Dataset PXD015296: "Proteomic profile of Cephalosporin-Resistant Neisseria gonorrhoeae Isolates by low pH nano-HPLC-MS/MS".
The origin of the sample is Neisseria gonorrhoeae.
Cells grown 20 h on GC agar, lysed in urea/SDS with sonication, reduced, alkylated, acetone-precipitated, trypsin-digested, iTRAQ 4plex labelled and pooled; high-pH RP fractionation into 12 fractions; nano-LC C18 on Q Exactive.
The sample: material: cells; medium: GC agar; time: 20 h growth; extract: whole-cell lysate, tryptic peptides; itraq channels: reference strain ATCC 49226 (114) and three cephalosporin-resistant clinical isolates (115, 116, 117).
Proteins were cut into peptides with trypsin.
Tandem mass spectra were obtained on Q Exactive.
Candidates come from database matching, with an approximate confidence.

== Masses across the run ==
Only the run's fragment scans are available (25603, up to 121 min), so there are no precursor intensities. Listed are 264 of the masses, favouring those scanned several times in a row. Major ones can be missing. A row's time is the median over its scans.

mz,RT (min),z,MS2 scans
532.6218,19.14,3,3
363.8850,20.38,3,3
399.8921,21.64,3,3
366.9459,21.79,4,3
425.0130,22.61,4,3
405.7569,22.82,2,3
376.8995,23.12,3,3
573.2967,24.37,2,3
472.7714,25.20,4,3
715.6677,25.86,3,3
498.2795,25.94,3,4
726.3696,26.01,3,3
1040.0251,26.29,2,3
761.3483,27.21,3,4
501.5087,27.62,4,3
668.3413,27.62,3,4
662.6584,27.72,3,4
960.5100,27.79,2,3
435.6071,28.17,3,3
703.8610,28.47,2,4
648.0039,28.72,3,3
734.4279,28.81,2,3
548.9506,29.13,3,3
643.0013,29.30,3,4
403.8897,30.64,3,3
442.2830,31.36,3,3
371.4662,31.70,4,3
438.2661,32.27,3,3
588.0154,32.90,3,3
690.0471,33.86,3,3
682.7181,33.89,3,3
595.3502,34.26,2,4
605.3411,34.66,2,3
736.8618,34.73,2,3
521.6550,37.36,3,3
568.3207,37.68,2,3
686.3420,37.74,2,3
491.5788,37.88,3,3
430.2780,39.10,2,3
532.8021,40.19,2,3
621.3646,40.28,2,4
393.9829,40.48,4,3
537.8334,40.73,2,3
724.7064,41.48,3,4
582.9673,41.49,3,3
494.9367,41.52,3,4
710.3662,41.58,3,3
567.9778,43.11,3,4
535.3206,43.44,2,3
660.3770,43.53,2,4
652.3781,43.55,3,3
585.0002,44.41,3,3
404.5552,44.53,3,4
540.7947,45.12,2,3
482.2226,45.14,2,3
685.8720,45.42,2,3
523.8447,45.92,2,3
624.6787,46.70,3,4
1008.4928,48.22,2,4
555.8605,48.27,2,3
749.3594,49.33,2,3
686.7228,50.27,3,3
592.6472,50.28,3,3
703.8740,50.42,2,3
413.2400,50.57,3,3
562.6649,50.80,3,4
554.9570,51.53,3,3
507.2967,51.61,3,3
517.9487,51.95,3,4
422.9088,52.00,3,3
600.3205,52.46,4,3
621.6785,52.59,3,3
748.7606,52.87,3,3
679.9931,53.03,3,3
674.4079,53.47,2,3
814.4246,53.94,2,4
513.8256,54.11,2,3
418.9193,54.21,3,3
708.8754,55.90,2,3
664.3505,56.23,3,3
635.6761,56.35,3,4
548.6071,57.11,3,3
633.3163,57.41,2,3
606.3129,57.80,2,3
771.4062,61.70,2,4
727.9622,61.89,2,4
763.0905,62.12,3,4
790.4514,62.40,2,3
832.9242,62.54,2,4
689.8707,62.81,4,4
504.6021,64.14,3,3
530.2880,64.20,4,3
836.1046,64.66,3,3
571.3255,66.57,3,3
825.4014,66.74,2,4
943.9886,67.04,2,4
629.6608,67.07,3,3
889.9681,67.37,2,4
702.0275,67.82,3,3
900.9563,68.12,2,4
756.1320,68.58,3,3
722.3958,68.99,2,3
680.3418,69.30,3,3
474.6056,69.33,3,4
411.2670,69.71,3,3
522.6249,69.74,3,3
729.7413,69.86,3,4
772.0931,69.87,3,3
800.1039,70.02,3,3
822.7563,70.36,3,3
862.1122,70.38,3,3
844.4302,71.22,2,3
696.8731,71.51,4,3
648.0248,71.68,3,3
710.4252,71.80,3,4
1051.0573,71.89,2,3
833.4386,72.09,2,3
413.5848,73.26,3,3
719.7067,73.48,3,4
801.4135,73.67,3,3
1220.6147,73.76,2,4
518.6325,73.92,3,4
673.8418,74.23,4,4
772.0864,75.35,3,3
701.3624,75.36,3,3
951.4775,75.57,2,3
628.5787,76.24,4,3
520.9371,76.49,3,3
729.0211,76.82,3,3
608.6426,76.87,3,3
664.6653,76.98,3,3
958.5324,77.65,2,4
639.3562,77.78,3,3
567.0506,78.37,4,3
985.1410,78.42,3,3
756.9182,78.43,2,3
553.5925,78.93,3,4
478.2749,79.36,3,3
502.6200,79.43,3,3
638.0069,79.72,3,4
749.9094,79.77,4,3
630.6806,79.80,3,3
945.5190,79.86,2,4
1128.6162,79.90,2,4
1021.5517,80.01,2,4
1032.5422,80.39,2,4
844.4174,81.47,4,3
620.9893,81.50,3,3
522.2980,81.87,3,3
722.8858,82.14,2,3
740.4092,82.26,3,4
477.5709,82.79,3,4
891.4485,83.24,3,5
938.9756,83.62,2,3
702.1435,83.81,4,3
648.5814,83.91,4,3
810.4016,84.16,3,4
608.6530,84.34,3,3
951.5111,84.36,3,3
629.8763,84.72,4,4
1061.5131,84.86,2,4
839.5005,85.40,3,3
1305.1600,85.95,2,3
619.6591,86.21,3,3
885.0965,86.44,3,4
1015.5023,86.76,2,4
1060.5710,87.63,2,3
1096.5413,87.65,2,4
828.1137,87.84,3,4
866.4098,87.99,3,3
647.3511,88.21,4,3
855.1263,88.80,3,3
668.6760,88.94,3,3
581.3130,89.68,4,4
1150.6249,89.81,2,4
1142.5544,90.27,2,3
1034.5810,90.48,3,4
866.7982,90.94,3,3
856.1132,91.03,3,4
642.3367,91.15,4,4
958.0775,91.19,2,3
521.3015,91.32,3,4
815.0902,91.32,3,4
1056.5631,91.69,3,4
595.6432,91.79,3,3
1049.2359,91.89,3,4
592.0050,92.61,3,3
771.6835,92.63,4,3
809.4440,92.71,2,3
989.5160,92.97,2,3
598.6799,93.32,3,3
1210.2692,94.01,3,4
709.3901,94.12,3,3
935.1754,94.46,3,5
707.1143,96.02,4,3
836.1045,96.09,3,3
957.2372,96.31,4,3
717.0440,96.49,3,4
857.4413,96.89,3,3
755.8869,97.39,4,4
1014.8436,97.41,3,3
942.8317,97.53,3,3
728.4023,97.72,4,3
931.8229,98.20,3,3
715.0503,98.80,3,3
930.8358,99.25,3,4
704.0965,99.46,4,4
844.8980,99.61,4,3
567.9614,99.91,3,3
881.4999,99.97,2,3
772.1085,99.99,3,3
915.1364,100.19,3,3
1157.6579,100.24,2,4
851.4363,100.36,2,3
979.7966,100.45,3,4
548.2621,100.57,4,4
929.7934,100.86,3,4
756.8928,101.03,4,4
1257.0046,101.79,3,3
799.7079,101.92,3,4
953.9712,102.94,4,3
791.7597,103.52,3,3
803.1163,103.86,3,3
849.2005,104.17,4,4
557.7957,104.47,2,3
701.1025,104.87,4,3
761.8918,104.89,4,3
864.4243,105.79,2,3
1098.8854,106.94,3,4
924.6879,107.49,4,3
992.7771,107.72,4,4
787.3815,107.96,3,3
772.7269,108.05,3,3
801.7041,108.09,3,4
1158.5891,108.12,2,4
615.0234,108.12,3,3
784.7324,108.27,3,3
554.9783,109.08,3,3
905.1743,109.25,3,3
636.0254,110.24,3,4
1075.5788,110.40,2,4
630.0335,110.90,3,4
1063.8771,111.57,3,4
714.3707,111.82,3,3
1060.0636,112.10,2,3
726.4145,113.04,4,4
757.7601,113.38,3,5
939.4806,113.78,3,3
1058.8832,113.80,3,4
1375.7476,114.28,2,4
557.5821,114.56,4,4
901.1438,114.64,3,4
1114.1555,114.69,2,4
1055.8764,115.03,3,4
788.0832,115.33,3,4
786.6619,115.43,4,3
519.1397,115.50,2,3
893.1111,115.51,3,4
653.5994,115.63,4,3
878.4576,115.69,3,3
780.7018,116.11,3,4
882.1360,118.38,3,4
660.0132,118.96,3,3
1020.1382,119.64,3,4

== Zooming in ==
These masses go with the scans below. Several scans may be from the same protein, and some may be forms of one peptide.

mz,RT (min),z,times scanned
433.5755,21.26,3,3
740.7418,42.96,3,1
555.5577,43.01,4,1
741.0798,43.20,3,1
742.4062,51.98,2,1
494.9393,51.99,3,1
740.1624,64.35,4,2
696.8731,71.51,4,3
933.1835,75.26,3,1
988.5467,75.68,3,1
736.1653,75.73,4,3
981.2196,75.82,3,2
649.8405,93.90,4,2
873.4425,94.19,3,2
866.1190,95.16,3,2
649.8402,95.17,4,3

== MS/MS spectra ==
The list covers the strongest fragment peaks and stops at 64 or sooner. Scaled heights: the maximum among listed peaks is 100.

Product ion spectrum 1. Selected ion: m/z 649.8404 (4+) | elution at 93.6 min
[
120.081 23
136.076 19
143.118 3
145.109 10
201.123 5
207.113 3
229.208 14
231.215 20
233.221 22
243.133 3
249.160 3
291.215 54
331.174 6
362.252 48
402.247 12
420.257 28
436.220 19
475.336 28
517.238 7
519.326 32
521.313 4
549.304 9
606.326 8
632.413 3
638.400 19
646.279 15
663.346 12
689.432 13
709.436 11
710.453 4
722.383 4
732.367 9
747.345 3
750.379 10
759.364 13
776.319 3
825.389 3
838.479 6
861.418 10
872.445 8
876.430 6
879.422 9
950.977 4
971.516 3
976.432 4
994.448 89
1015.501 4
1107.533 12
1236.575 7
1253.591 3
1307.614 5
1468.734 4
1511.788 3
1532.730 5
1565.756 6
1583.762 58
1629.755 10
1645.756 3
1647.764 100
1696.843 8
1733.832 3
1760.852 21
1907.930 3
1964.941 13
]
Annotation: 291.215 [y1], 420.257 [y2], 519.326 [y3], 632.413 [y4], 689.432 [y5], 331.174 [b2], 517.238 [b4], 646.279 [b5], 759.364 [b6], 872.445 [b7], 971.516 [b8], 1532.730 [b12], 1647.764 [b13], 1760.852 [b14], 1907.930 [b15], 1964.941 [b16], 402.247 [y2-H2O], 1468.734 [b12-CH4SO], 1583.762 [b13-CH4SO], 1629.755 [b13-H2O], 1696.843 [b14-CH4SO], 243.133 [int EL], 120.081 [imm. F], 145.109 [cleaved tag]
Best match: [iTRAQ4plex]-ADGEELLVM[Oxidation]REEDIFGIVEK[iTRAQ4plex] (99%)
Source protein: Co-chaperonin GroES (groES, P77913)

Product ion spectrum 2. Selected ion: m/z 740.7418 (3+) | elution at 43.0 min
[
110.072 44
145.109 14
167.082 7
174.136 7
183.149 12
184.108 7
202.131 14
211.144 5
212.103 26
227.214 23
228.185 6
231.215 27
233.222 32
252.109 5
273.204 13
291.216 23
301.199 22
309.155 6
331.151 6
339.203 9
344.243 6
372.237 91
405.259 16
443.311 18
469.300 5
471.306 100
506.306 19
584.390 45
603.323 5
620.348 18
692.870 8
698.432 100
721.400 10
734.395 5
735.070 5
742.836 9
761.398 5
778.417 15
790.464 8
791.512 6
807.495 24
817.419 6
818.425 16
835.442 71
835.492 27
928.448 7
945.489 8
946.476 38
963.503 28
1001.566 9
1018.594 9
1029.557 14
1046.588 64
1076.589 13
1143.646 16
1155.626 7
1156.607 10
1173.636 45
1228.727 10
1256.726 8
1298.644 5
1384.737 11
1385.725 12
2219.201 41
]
Annotation: 291.216 [y1], 405.259 [y2], 506.306 [y3], 620.348 [y4], 721.400 [y5], 778.417 [y6], 835.442 [y7], 963.503 [y8], 1076.589 [y9], 1173.636 [y10], 1384.737 [y12], 692.870 [y12^2+], 761.398 [y13^2+], 818.425 [y14^2+], 202.131 [b1], 301.199 [b2], 372.237 [b3], 471.306 [b4], 584.390 [b5], 698.432 [b6], 835.492 [b7], 1046.588 [b9], 1143.646 [b10], 1256.726 [b11], 603.323 [y4-NH3], 945.489 [y8-H2O], 946.476 [y8-NH3], 1155.626 [y10-H2O], 1156.607 [y10-NH3], 1029.557 [b9-NH3], 174.136 [a1], 273.204 [a2], 344.243 [a3], 443.311 [a4], 807.495 [a7], 1018.594 [a9], 1228.727 [a11], 183.149 [int PL-CO], 184.108 [int PN-CO], 211.144 [int PL], 212.103 [int PN], 252.109 [int NH], 309.155 [int PNP], 339.203 [int PLQ], 110.072 [imm. H], 145.109 [cleaved tag]
Best match: [iTRAQ4plex]-GVAVINHPNPLQGGTNTNK[iTRAQ4plex] picked at isotope +1 (99%)
Source protein: Hydrolase (E8M63_00210, A0A1D3FX36)

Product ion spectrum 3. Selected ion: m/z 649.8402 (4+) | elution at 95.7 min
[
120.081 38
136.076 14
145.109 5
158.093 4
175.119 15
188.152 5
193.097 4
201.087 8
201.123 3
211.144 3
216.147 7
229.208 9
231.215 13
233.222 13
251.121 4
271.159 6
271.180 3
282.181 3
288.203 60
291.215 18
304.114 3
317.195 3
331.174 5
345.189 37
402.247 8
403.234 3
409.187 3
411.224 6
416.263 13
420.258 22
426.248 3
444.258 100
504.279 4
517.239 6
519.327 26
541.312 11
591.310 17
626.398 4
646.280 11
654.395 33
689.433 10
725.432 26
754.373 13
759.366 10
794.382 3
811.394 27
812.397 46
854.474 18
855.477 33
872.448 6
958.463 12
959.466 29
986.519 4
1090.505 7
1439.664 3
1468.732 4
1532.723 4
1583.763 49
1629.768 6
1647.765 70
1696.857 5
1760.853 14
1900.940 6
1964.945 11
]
The same precursor as scan 1, but 2 min later. Recurring here: that scan's b7, b13, b14, b16, y1, y2, y3 and y5.
Annotation: 291.215 [y1], 420.258 [y2], 519.327 [y3], 689.433 [y5], 216.147 [b1], 331.174 [b2], 517.239 [b4], 646.280 [b5], 759.366 [b6], 872.448 [b7], 1647.765 [b13], 1760.853 [b14], 1964.945 [b16], 402.247 [y2-H2O], 403.234 [y2-NH3], 1468.732 [b12-CH4SO], 1583.763 [b13-CH4SO], 1629.768 [b13-H2O], 1696.857 [b14-CH4SO], 1900.940 [b16-CH4SO], 188.152 [a1], 120.081 [imm. F], 145.109 [cleaved tag]
Best match: [iTRAQ4plex]-ADGEELLVM[Oxidation]REEDIFGIVEK[iTRAQ4plex] (99%)
Source protein: Co-chaperonin GroES (groES, P77913)

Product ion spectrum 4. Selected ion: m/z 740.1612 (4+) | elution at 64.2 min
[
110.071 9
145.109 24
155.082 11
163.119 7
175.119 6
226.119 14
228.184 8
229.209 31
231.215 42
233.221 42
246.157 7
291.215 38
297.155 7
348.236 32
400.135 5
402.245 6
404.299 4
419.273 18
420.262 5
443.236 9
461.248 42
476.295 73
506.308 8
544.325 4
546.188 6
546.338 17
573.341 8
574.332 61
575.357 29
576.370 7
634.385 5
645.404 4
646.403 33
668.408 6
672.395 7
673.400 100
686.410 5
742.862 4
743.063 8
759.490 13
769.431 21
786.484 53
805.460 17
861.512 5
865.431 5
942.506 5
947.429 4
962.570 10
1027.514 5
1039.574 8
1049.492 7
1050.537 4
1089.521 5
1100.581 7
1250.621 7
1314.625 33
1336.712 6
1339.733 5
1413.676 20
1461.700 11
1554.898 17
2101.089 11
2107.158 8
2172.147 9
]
Annotation: 291.215 [y1], 348.236 [y2], 419.273 [y3], 476.295 [y4], 575.357 [y5], 646.403 [y6], 759.490 [y7], 2172.147 [y20], 246.157 [b1], 461.248 [b4], 574.332 [b5], 673.400 [b6], 786.484 [b7], 1554.898 [b14], 1050.537 [b19^2+], 402.245 [y3-NH3], 1339.733 [y13-CH4SO], 443.236 [b4-H2O], 546.338 [a5], 645.404 [a6], 155.082 [int PG], 226.119 [int PGA], 297.155 [int PGAA], 544.325 [int AAEK[iTRAQ4plex]], 546.188 [int PDM[Oxidation]GE], 145.109 [cleaved tag]
Best match: [iTRAQ4plex]-TASGIVLPGAAAEK[iTRAQ4plex]PDM[Oxidation]GEVIAVGAGK[iTRAQ4plex] (99%)
Source protein: Co-chaperonin GroES (groES, P77913)

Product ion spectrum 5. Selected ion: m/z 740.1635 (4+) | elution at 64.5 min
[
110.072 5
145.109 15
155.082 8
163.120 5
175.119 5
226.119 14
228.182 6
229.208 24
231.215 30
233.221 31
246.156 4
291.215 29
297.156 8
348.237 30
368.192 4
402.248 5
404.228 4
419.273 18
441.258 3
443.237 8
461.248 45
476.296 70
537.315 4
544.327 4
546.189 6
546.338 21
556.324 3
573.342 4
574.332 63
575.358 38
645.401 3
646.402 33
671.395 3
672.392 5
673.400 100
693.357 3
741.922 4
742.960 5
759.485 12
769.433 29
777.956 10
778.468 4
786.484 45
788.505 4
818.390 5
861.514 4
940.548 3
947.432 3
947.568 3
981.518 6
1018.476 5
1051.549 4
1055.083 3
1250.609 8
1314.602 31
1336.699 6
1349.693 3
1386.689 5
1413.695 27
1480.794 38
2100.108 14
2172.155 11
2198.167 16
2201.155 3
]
Same precursor as scan 4 and at about the same time. The peaks in common include that scan's y1, y2, y3, y4, y5, y6, y7 and y20.
Annotation: 291.215 [y1], 348.237 [y2], 419.273 [y3], 476.296 [y4], 575.358 [y5], 646.402 [y6], 759.485 [y7], 2172.155 [y20], 246.156 [b1], 404.228 [b3], 461.248 [b4], 574.332 [b5], 673.400 [b6], 786.484 [b7], 777.956 [b14^2+], 2100.108 [b19], 402.248 [y3-NH3], 443.237 [b4-H2O], 556.324 [b5-H2O], 546.338 [a5], 645.401 [a6], 155.082 [int PG], 226.119 [int PGA], 297.156 [int PGAA], 368.192 [int PGAAA], 546.189 [int PDM[Oxidation]GE], 145.109 [cleaved tag]
Best match: [iTRAQ4plex]-TASGIVLPGAAAEK[iTRAQ4plex]PDM[Oxidation]GEVIAVGAGK[iTRAQ4plex] (99%)
Source protein: Co-chaperonin GroES (groES, P77913)

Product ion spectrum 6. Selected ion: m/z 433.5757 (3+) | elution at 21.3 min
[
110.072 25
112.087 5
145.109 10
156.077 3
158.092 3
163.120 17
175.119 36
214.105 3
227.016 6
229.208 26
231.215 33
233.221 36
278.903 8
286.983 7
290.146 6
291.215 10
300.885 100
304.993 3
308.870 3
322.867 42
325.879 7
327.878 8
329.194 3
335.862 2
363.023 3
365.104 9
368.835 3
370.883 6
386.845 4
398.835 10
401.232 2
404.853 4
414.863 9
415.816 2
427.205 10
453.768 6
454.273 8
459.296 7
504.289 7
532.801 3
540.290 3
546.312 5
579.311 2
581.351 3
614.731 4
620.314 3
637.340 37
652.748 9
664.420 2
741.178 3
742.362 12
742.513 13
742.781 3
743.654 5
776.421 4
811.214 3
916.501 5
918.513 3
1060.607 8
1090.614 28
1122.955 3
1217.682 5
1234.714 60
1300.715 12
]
Annotation: 175.119 [y1], 290.146 [y2], 427.205 [y3], 214.105 [y3^2+], 540.290 [y4], 637.340 [y5], 453.768 [y7^2+], 504.289 [y8^2+], 158.092 [y1-NH3], 620.314 [y5-NH3], 776.421 [y6-NH3], 329.194 [b2-CH4SO], 1060.607 [b8-CH4SO], 110.072 [imm. H], 112.087 [imm. R-NH3], 145.109 [cleaved tag]
Best match: [iTRAQ4plex]-M[Oxidation]TIRPLHDR (99%)
Source protein: Co-chaperonin GroES (groES, P77913)

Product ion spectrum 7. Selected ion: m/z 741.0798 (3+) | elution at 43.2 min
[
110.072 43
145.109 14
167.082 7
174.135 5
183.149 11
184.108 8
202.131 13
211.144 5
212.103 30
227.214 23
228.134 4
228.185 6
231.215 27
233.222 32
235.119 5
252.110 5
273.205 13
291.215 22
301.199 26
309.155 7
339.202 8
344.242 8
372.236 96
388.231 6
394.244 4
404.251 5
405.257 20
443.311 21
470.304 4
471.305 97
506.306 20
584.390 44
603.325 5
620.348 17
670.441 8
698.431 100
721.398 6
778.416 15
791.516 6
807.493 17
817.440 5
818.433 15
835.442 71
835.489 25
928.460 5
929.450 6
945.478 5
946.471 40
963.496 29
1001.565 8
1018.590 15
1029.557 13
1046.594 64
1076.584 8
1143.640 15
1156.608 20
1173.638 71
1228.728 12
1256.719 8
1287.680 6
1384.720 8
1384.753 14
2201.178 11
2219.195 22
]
Annotation: 291.215 [y1], 405.257 [y2], 506.306 [y3], 620.348 [y4], 721.398 [y5], 778.416 [y6], 835.442 [y7], 963.496 [y8], 1076.584 [y9], 1173.638 [y10], 1287.680 [y11], 1384.720 [y12], 202.131 [b1], 301.199 [b2], 372.236 [b3], 471.305 [b4], 584.390 [b5], 698.431 [b6], 835.489 [b7], 1046.594 [b9], 1143.640 [b10], 1256.719 [b11], 388.231 [y2-NH3], 603.325 [y4-NH3], 945.478 [y8-H2O], 946.471 [y8-NH3], 1156.608 [y10-NH3], 1029.557 [b9-NH3], 174.135 [a1], 273.205 [a2], 344.242 [a3], 443.311 [a4], 670.441 [a6], 807.493 [a7], 1018.590 [a9], 1228.728 [a11], 183.149 [int PL-CO], 184.108 [int PN-CO], 211.144 [int PL], 212.103 [int PN], 228.134 [int IN], 235.119 [int HP], 252.110 [int NH], 309.155 [int PNP], 339.202 [int PLQ], 110.072 [imm. H], 145.109 [cleaved tag]
Best match: [iTRAQ4plex]-GVAVINHPNPLQGGTNTNK[iTRAQ4plex] picked at isotope +2 (99%)
Source protein: Hydrolase (E8M63_00210, A0A1D3FX36)

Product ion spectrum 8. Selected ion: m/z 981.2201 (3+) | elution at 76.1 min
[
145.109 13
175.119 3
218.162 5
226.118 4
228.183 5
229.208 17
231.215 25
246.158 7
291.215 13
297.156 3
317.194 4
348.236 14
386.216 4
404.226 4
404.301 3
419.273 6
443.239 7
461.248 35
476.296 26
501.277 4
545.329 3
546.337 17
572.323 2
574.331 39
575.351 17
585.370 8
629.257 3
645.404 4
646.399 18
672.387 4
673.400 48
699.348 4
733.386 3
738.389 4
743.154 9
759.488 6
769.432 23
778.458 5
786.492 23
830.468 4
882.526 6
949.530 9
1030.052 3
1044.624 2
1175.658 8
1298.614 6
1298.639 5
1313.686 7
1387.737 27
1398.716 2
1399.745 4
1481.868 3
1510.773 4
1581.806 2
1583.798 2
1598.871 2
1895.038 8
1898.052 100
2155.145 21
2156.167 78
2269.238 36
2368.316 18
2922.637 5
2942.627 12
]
Against scan 4, this peptide measures about 15.98 Da lighter. The peaks in common include scan 4's b6, b7, y1, y2, y3, y4, y6 and y7. Moved by the same mass: scan 4's y20 to 2156.167.
Annotation: 291.215 [y1], 348.236 [y2], 419.273 [y3], 476.296 [y4], 646.399 [y6], 759.488 [y7], 1044.624 [y10], 1175.658 [y11], 1387.737 [y13], 830.468 [y14^2+], 1030.052 [y19^2+], 2156.167 [y20], 2269.238 [y21], 2368.316 [y22], 246.158 [b1], 317.194 [b2], 404.226 [b3], 461.248 [b4], 574.331 [b5], 673.400 [b6], 786.492 [b7], 1898.052 [b17], 949.530 [b17^2+], 386.216 [b3-H2O], 443.239 [b4-H2O], 218.162 [a1], 546.337 [a5], 645.404 [a6], 226.118 [int PGA], 297.156 [int PGAA], 629.257 [int PDMGEV], 145.109 [cleaved tag]
Best match: [iTRAQ4plex]-TASGIVLPGAAAEK[iTRAQ4plex]PDMGEVIAVGAGK[iTRAQ4plex] (99%)
Source protein: Co-chaperonin GroES (groES, P77913)

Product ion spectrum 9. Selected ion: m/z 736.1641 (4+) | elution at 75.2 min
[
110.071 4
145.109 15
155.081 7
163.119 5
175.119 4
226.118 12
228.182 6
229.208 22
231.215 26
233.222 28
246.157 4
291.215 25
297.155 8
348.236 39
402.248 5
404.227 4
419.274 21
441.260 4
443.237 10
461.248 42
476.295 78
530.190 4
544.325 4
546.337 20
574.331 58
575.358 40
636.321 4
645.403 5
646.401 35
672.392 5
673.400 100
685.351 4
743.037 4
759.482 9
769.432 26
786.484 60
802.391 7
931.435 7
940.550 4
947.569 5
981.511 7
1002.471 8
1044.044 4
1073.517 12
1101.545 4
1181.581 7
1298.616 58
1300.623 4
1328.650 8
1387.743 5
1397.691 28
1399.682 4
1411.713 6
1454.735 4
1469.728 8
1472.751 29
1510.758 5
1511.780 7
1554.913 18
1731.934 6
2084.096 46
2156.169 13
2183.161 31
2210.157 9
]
The same neutral mass as scan 8, at another charge. Recurring here: that scan's y1, y2, y3, y4, y6, y7, y13 and y20.
Annotation: 291.215 [y1], 348.236 [y2], 419.274 [y3], 476.295 [y4], 575.358 [y5], 646.401 [y6], 759.482 [y7], 1387.743 [y13], 2156.169 [y20], 246.157 [b1], 404.227 [b3], 461.248 [b4], 574.331 [b5], 673.400 [b6], 786.484 [b7], 940.550 [b9], 1554.913 [b14], 2084.096 [b19], 2183.161 [b20], 402.248 [y3-NH3], 443.237 [b4-H2O], 546.337 [a5], 645.403 [a6], 155.081 [int PG], 226.118 [int PGA], 297.155 [int PGAA], 530.190 [int PDMGE], 544.325 [int AAEK[iTRAQ4plex]], 145.109 [cleaved tag]
Best match: [iTRAQ4plex]-TASGIVLPGAAAEK[iTRAQ4plex]PDMGEVIAVGAGK[iTRAQ4plex] (99%)
Source protein: Co-chaperonin GroES (groES, P77913)

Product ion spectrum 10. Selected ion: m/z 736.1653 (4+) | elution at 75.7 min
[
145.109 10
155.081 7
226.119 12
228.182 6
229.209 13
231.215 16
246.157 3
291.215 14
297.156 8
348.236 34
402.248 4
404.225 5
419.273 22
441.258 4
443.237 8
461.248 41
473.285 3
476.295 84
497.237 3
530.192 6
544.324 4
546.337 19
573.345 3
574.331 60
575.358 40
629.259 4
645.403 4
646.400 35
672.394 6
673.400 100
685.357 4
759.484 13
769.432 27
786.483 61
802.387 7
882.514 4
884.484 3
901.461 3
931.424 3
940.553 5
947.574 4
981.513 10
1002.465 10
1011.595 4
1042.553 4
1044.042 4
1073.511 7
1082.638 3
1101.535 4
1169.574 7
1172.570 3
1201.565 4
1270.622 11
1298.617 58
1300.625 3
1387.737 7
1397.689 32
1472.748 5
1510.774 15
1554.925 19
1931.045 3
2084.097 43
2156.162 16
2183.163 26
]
Same precursor as scan 9. Recurring here: that scan's y2, y3, y4, y5, y6, y7, y13 and y20.
Annotation: 291.215 [y1], 348.236 [y2], 419.273 [y3], 476.295 [y4], 575.358 [y5], 646.400 [y6], 759.484 [y7], 1387.737 [y13], 1931.045 [y17], 2156.162 [y20], 246.157 [b1], 404.225 [b3], 461.248 [b4], 574.331 [b5], 673.400 [b6], 786.483 [b7], 940.553 [b9], 1011.595 [b10], 1082.638 [b11], 2084.097 [b19], 1042.553 [b19^2+], 2183.163 [b20], 402.248 [y3-NH3], 443.237 [b4-H2O], 546.337 [a5], 645.403 [a6], 155.081 [int PG], 226.119 [int PGA], 297.156 [int PGAA], 473.285 [int AEK[iTRAQ4plex]], 497.237 [int PGAAAE], 530.192 [int PDMGE], 544.324 [int AAEK[iTRAQ4plex]], 629.259 [int PDMGEV], 145.109 [cleaved tag]
Best match: [iTRAQ4plex]-TASGIVLPGAAAEK[iTRAQ4plex]PDMGEVIAVGAGK[iTRAQ4plex] (99%)
Source protein: Co-chaperonin GroES (groES, P77913)

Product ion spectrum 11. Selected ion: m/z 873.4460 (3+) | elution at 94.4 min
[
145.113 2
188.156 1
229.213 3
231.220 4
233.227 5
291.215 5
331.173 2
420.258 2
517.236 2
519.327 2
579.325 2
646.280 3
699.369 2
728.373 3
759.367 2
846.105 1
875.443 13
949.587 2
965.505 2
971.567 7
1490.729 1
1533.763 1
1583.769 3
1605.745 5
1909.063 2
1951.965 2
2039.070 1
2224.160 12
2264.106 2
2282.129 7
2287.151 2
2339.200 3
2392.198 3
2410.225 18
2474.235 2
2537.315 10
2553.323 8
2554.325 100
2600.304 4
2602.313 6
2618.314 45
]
Annotation: 291.215 [y1], 420.258 [y2], 519.327 [y3], 949.587 [y7], 331.173 [b2], 517.236 [b4], 646.280 [b5], 759.367 [b6], 1909.063 [y15-CH4SO], 2224.160 [y18-CH4SO], 2339.200 [y19-CH4SO], 1605.745 [b13-CH4SO], 2264.106 [b19-CH4SO], 2618.314 [p]
Best match: [iTRAQ4plex]-ADGEELLVM[Oxidation]REEDIFGIVEK[iTRAQ4plex] with a sodium ion in place of a proton (+21.982 Da) (unlocalised) (40%); or anything else (60%)
Source protein: Co-chaperonin GroES (groES, P77913), if the peptide is right

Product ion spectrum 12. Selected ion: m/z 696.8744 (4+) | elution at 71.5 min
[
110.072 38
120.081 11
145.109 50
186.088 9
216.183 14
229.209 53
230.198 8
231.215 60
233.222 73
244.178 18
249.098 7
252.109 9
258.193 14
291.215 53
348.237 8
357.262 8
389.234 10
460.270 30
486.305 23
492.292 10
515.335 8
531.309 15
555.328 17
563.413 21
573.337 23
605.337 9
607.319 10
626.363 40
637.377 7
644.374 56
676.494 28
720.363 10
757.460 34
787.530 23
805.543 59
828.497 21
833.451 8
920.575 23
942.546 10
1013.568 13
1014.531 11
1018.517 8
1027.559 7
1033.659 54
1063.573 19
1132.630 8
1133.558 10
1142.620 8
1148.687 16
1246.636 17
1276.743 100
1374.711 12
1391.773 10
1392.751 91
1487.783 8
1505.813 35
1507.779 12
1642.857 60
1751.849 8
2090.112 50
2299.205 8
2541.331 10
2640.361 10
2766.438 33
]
Annotation: none
Best match: unassigned

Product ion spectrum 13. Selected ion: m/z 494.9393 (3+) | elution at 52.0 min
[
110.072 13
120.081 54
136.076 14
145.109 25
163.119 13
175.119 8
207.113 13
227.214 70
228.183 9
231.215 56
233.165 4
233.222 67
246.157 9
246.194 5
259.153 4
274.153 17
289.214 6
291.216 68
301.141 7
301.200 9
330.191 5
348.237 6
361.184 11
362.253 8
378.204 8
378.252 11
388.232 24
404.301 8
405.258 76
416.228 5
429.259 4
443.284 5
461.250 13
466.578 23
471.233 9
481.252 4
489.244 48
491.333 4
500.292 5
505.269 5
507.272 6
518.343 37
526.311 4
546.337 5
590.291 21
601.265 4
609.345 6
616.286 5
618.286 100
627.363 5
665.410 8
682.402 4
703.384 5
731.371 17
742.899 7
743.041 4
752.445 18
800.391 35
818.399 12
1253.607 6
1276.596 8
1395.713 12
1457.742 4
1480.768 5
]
Annotation: 291.216 [y1], 405.258 [y2], 518.343 [y3], 665.410 [y4], 752.445 [y5], 274.153 [b1], 361.184 [b2], 489.244 [b3], 618.286 [b4], 731.371 [b5], 818.399 [b6], 388.232 [y2-NH3], 471.233 [b3-H2O], 601.265 [b4-NH3], 800.391 [b6-H2O], 246.157 [a1], 461.250 [a3], 590.291 [a4], 120.081 [imm. F], 145.109 [cleaved tag]
Best match: [iTRAQ4plex]-ESQEISFINK[iTRAQ4plex] (99%)
Source protein: MafI family immunity protein (E8M63_06190, A0A1D3J6M6)

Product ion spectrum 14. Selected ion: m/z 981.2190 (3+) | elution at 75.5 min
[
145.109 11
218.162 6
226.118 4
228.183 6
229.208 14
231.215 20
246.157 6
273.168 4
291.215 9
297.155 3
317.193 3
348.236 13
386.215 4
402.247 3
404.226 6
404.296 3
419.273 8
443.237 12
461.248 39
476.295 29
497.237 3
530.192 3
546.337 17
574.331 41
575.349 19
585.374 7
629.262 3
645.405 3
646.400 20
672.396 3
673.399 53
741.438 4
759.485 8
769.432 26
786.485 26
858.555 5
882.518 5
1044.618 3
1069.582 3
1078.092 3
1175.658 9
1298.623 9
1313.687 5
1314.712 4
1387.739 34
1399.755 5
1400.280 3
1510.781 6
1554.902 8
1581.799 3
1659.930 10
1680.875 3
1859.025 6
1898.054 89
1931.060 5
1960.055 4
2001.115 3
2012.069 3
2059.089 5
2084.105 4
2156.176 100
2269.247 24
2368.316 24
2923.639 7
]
Same neutral mass as scan 10, at another charge and at about the same time. The peaks in common include that scan's y2, y3, y4, y6, y7, y13, y17 and y20.
Annotation: 291.215 [y1], 348.236 [y2], 419.273 [y3], 476.295 [y4], 646.400 [y6], 759.485 [y7], 858.555 [y8], 1044.618 [y10], 1175.658 [y11], 1387.739 [y13], 1659.930 [y14], 1931.060 [y17], 2156.176 [y20], 2269.247 [y21], 2368.316 [y22], 246.157 [b1], 317.193 [b2], 404.226 [b3], 461.248 [b4], 574.331 [b5], 673.399 [b6], 786.485 [b7], 1554.902 [b14], 2084.105 [b19], 402.247 [y3-NH3], 1069.582 [y20-H2O^2+], 386.215 [b3-H2O], 443.237 [b4-H2O], 218.162 [a1], 546.337 [a5], 645.405 [a6], 226.118 [int PGA], 297.155 [int PGAA], 497.237 [int PGAAAE], 530.192 [int PDMGE], 629.262 [int PDMGEV], 145.109 [cleaved tag]
Best match: [iTRAQ4plex]-TASGIVLPGAAAEK[iTRAQ4plex]PDMGEVIAVGAGK[iTRAQ4plex] (99%)
Source protein: Co-chaperonin GroES (groES, P77913)

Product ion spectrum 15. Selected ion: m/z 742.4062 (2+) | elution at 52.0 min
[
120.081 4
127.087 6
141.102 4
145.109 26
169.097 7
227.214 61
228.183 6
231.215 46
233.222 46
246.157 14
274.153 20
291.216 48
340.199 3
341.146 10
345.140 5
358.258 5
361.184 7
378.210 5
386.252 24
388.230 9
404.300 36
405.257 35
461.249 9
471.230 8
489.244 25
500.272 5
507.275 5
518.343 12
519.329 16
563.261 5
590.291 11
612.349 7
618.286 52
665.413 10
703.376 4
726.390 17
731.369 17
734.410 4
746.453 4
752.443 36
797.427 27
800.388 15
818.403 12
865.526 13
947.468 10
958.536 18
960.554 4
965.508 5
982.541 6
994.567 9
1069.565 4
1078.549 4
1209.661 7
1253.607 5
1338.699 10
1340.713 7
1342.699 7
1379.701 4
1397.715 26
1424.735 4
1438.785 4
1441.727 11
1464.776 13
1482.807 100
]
Annotation: 291.216 [y1], 405.257 [y2], 518.343 [y3], 665.413 [y4], 752.443 [y5], 865.526 [y6], 994.567 [y7], 1209.661 [y9], 274.153 [b1], 361.184 [b2], 489.244 [b3], 618.286 [b4], 731.369 [b5], 818.403 [b6], 1078.549 [b8], 388.230 [y2-NH3], 471.230 [b3-H2O], 800.388 [b6-H2O], 947.468 [b7-H2O], 246.157 [a1], 461.249 [a3], 590.291 [a4], 703.376 [a5], 1482.807 [p], 345.140 [int SQE], 120.081 [imm. F], 145.109 [cleaved tag]
Best match: [iTRAQ4plex]-ESQEISFINK[iTRAQ4plex] picked at isotope +1 (99%)
Source protein: MafI family immunity protein (E8M63_06190, A0A1D3J6M6)

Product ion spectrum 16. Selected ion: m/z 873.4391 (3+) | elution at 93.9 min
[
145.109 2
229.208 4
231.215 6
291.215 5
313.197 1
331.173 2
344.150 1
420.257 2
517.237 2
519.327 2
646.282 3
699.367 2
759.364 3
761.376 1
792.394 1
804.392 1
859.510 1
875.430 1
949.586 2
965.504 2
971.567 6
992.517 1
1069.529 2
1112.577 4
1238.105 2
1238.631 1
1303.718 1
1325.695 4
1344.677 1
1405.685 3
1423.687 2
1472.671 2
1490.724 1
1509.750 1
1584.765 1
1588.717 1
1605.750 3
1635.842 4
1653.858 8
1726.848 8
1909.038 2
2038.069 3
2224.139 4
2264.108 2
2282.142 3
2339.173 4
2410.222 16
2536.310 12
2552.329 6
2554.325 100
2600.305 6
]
Annotation: 291.215 [y1], 420.257 [y2], 519.327 [y3], 949.586 [y7], 1344.677 [y10], 331.173 [b2], 517.237 [b4], 646.282 [b5], 759.364 [b6], 2339.173 [y19-CH4SO], 1605.750 [b13-CH4SO], 2264.108 [b19-CH4SO], 145.109 [cleaved tag]
Best match: [iTRAQ4plex]-ADGEELLVM[Oxidation]REEDIFGIVEK[iTRAQ4plex] with a sodium ion in place of a proton (+21.982 Da); the site is not settled (40%); or anything else (60%)
Source protein: Co-chaperonin GroES (groES, P77913), if the peptide is right

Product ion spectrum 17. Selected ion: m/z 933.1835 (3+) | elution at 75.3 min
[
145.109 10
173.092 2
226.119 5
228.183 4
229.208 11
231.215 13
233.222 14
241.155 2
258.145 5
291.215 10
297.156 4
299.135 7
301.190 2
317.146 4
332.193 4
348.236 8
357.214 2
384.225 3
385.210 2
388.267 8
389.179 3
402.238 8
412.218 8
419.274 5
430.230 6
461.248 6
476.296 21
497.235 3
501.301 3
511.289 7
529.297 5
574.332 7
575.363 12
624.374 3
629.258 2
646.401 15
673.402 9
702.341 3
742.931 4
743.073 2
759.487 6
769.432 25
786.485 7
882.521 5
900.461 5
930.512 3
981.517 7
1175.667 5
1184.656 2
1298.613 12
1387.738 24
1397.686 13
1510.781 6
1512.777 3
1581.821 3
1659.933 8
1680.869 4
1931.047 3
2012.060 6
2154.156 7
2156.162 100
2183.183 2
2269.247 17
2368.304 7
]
Relative to scan 9, the neutral mass is about 144.10 Da lighter. Shared peaks include scan 9's y2, y3, y4, y5, y6, y7, y13 and y20. Shifted by that mass: that scan's b4 to 317.146, b5 to 430.230, b6 to 529.297.
Annotation: 291.215 [y1], 348.236 [y2], 419.274 [y3], 476.296 [y4], 575.363 [y5], 646.401 [y6], 759.487 [y7], 1175.667 [y11], 1387.738 [y13], 1659.933 [y14], 930.512 [y16^2+], 1931.047 [y17], 2156.162 [y20], 2269.247 [y21], 2368.304 [y22], 1184.656 [y22^2+], 173.092 [b2], 317.146 [b4], 430.230 [b5], 529.297 [b6], 299.135 [b4-H2O], 412.218 [b5-H2O], 511.289 [b6-H2O], 624.374 [b7-H2O], 402.238 [a5], 501.301 [a6], 226.119 [int PGA], 258.145 [int SGI], 297.156 [int PGAA], 357.214 [int SGIV], 497.235 [int PGAAAE], 629.258 [int PDMGEV], 145.109 [cleaved tag]
Best match: TASGIVLPGAAAEK[iTRAQ4plex]PDMGEVIAVGAGK[iTRAQ4plex] (99%)
Source protein: Co-chaperonin GroES (groES, P77913)

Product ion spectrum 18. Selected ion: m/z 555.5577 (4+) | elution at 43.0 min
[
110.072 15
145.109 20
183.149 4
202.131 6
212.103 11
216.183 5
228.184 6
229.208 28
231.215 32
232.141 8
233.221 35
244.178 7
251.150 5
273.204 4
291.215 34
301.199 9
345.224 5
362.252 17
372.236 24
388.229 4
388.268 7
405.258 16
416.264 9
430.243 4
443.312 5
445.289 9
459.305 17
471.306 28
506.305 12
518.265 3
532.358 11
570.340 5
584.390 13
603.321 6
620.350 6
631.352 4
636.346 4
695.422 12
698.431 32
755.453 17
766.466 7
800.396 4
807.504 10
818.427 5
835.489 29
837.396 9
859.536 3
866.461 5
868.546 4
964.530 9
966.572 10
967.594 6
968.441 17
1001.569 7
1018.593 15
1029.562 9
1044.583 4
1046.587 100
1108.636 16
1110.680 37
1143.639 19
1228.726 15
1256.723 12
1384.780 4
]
Annotation: 291.215 [y1], 405.258 [y2], 506.305 [y3], 620.350 [y4], 818.427 [y14^2+], 202.131 [b1], 301.199 [b2], 372.236 [b3], 471.306 [b4], 584.390 [b5], 698.431 [b6], 835.489 [b7], 1046.587 [b9], 1143.639 [b10], 1256.723 [b11], 1384.780 [b12], 388.229 [y2-NH3], 603.321 [y4-NH3], 1029.562 [b9-NH3], 273.204 [a2], 443.312 [a4], 1018.593 [a9], 1228.726 [a11], 212.103 [int PN], 110.072 [imm. H], 145.109 [cleaved tag]
Best match: [iTRAQ4plex]-GVAVINHPNPLQGGTNTNK[iTRAQ4plex] (99%)
Source protein: Hydrolase (E8M63_00210, A0A1D3FX36)

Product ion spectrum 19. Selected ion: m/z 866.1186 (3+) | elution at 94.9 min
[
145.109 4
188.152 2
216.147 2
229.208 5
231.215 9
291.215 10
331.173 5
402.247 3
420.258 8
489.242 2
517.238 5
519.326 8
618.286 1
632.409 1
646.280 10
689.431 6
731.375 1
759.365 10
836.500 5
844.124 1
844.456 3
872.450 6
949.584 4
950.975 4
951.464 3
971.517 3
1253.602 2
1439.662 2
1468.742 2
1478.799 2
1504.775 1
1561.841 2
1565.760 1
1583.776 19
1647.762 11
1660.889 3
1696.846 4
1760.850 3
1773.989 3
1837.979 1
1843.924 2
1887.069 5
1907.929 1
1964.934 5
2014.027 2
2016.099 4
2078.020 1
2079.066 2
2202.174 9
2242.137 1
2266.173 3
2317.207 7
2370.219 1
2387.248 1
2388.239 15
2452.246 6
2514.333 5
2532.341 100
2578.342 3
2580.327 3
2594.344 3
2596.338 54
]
Same neutral mass as scan 1, at another charge. Recurring here: scan 1's b14, b15, b16, y1, y2, y3, y4 and y5.
Annotation: 291.215 [y1], 420.258 [y2], 519.326 [y3], 632.409 [y4], 689.431 [y5], 836.500 [y6], 949.584 [y7], 1478.799 [y11], 1837.979 [y14], 2266.173 [y18], 216.147 [b1], 331.173 [b2], 517.238 [b4], 646.280 [b5], 759.365 [b6], 872.450 [b7], 971.517 [b8], 1647.762 [b13], 1760.850 [b14], 1907.929 [b15], 1964.934 [b16], 2078.020 [b17], 402.247 [y2-H2O], 1561.841 [y12-CH4SO], 1773.989 [y14-CH4SO], 1887.069 [y15-CH4SO], 2202.174 [y18-CH4SO], 2317.207 [y19-CH4SO], 1468.742 [b12-CH4SO], 1583.776 [b13-CH4SO], 1696.846 [b14-CH4SO], 1843.924 [b15-CH4SO], 2014.027 [b17-CH4SO], 2242.137 [b19-CH4SO], 188.152 [a1], 489.242 [a4], 618.286 [a5], 844.456 [a7], 2596.338 [p], 145.109 [cleaved tag]
Best match: [iTRAQ4plex]-ADGEELLVM[Oxidation]REEDIFGIVEK[iTRAQ4plex] (99%)
Source protein: Co-chaperonin GroES (groES, P77913)

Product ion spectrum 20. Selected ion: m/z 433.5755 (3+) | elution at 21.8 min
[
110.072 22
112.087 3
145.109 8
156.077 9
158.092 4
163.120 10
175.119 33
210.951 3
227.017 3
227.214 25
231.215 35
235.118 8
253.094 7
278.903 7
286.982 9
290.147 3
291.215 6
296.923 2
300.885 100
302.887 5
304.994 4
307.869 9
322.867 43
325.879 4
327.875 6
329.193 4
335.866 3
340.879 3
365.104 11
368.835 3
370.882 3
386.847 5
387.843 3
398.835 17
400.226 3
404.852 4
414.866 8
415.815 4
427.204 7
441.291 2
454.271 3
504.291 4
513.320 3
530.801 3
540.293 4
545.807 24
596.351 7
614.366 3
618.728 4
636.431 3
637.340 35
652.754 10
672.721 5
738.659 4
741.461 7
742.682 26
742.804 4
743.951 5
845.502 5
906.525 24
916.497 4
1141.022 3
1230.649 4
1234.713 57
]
The same precursor as scan 6. Shared peaks include scan 6's y1, y2, y3, y4, y5 and y8^2+.
Annotation: 175.119 [y1], 290.147 [y2], 427.204 [y3], 540.293 [y4], 637.340 [y5], 906.525 [y7], 504.291 [y8^2+], 158.092 [y1-NH3], 329.193 [b2-CH4SO], 110.072 [imm. H], 112.087 [imm. R-NH3], 145.109 [cleaved tag]
Best match: [iTRAQ4plex]-M[Oxidation]TIRPLHDR (99%)
Source protein: Co-chaperonin GroES (groES, P77913)

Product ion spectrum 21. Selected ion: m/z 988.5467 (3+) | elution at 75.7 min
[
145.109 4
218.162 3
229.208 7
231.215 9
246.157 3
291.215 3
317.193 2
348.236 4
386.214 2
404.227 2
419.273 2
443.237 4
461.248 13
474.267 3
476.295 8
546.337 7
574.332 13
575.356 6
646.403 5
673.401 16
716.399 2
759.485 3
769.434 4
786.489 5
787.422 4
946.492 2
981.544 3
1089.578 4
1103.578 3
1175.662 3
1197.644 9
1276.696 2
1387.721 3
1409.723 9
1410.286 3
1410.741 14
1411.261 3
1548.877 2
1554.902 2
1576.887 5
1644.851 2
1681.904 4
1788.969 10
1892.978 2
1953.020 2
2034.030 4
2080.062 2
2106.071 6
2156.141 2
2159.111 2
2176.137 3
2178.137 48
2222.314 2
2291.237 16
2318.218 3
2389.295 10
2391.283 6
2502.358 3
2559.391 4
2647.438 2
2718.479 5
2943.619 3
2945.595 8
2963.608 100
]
Relative to scan 8, this peptide measures about 21.98 Da heavier. Recurring here: that scan's b7, y1, y2, y3, y4, y6, y7 and y11. Shifted by that mass: scan 8's y13 to 1409.723, y20 to 2178.137, y21 to 2291.237.
Annotation: 291.215 [y1], 348.236 [y2], 419.273 [y3], 476.295 [y4], 575.356 [y5], 646.403 [y6], 759.485 [y7], 1175.662 [y11], 1409.723 [y13], 1681.904 [y14], 1953.020 [y17], 2178.137 [y20], 1089.578 [y20^2+], 2291.237 [y21], 2647.438 [y25], 2718.479 [y26], 246.157 [b1], 317.193 [b2], 404.227 [b3], 461.248 [b4], 574.332 [b5], 673.401 [b6], 786.489 [b7], 1554.902 [b14], 1788.969 [b16], 2106.071 [b19], 2318.218 [b21], 2389.295 [b22], 386.214 [b3-H2O], 443.237 [b4-H2O], 218.162 [a1], 546.337 [a5], 2963.608 [p], 145.109 [cleaved tag]
Best match: [iTRAQ4plex]-TASGIVLPGAAAEK[iTRAQ4plex]PDMGEVIAVGAGK[iTRAQ4plex] with a sodium ion in place of a proton (+21.982 Da); the site is not settled (90%)
Source protein: Co-chaperonin GroES (groES, P77913)

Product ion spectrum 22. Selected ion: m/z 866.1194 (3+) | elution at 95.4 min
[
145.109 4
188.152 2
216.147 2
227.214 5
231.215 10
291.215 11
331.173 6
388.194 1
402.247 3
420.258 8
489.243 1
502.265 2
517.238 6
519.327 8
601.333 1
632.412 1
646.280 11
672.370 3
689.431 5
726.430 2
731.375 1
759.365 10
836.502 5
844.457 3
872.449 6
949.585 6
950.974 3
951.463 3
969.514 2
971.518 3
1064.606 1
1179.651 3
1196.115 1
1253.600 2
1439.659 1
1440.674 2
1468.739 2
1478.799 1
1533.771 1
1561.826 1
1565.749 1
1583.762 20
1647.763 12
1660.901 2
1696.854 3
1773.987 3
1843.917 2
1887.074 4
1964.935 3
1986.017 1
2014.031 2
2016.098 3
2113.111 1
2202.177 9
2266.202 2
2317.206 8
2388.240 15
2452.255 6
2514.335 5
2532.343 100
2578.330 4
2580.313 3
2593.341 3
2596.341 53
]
The same precursor as scan 19. The peaks in common include scan 19's y1, y2, y3, y4, y5, y6, y7 and y11.
Annotation: 291.215 [y1], 420.258 [y2], 519.327 [y3], 632.412 [y4], 689.431 [y5], 836.502 [y6], 949.585 [y7], 1064.606 [y8], 1478.799 [y11], 216.147 [b1], 331.173 [b2], 388.194 [b3], 517.238 [b4], 646.280 [b5], 759.365 [b6], 872.449 [b7], 971.518 [b8], 1647.763 [b13], 1964.935 [b16], 402.247 [y2-H2O], 1561.826 [y12-CH4SO], 1660.901 [y13-CH4SO], 1773.987 [y14-CH4SO], 1887.074 [y15-CH4SO], 2202.177 [y18-CH4SO], 2317.206 [y19-CH4SO], 1468.739 [b12-CH4SO], 1583.762 [b13-CH4SO], 1696.854 [b14-CH4SO], 1843.917 [b15-CH4SO], 2014.031 [b17-CH4SO], 188.152 [a1], 489.243 [a4], 731.375 [a6], 844.457 [a7], 2596.341 [p], 145.109 [cleaved tag]
Best match: [iTRAQ4plex]-ADGEELLVM[Oxidation]REEDIFGIVEK[iTRAQ4plex] (99%)
Source protein: Co-chaperonin GroES (groES, P77913)

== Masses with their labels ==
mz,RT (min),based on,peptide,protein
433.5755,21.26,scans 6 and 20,[iTRAQ4plex]-M[Oxidation]TIRPLHDR,groES
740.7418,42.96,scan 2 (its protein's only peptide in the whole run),[iTRAQ4plex]-GVAVINHPNPLQGGTNTNK[iTRAQ4plex] picked at isotope +1,Hydrolase (A0A1D3FX36) (rests on one peptide)
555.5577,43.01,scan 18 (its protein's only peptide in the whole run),[iTRAQ4plex]-GVAVINHPNPLQGGTNTNK[iTRAQ4plex],Hydrolase (A0A1D3FX36) (rests on one peptide)
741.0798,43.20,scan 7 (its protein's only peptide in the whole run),[iTRAQ4plex]-GVAVINHPNPLQGGTNTNK[iTRAQ4plex] picked at isotope +2,Hydrolase (A0A1D3FX36) (rests on one peptide)
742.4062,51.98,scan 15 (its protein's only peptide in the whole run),[iTRAQ4plex]-ESQEISFINK[iTRAQ4plex] picked at isotope +1,MafI family immunity protein (A0A1D3J6M6) (rests on one peptide)
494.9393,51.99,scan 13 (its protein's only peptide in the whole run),[iTRAQ4plex]-ESQEISFINK[iTRAQ4plex],MafI family immunity protein (A0A1D3J6M6) (rests on one peptide)
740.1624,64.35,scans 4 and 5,[iTRAQ4plex]-TASGIVLPGAAAEK[iTRAQ4plex]PDM[Oxidation]GEVIAVGAGK[iTRAQ4plex],groES
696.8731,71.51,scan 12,unlabelled,-
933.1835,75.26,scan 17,TASGIVLPGAAAEK[iTRAQ4plex]PDMGEVIAVGAGK[iTRAQ4plex],groES
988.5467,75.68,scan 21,[iTRAQ4plex]-TASGIVLPGAAAEK[iTRAQ4plex]PDMGEVIAVGAGK[iTRAQ4plex] with a sodium ion in place of a proton (+21.982 Da) (unlocalised),groES
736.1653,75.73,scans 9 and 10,[iTRAQ4plex]-TASGIVLPGAAAEK[iTRAQ4plex]PDMGEVIAVGAGK[iTRAQ4plex],groES
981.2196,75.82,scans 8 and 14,[iTRAQ4plex]-TASGIVLPGAAAEK[iTRAQ4plex]PDMGEVIAVGAGK[iTRAQ4plex],groES
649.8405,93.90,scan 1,[iTRAQ4plex]-ADGEELLVM[Oxidation]REEDIFGIVEK[iTRAQ4plex],groES
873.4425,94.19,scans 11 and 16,"[iTRAQ4plex]-ADGEELLVM[Oxidation]REEDIFGIVEK[iTRAQ4plex], carrying a sodium ion in place of a proton (+21.982 Da) at an undetermined site (only a guess)","groES, if the peptide is right"
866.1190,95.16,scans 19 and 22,[iTRAQ4plex]-ADGEELLVM[Oxidation]REEDIFGIVEK[iTRAQ4plex],groES
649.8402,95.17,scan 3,[iTRAQ4plex]-ADGEELLVM[Oxidation]REEDIFGIVEK[iTRAQ4plex],groES

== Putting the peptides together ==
- Scans 1, 3, 4, 5, 6, 8, 9, 10, 14, 17, 19, 20, 21 and 22: 3 peptides of Co-chaperonin GroES (groES, P77913). These scans cover residues 1-9, 21-47 and 77-96 of its 96 residues. Scans 11 and 16 may belong here too.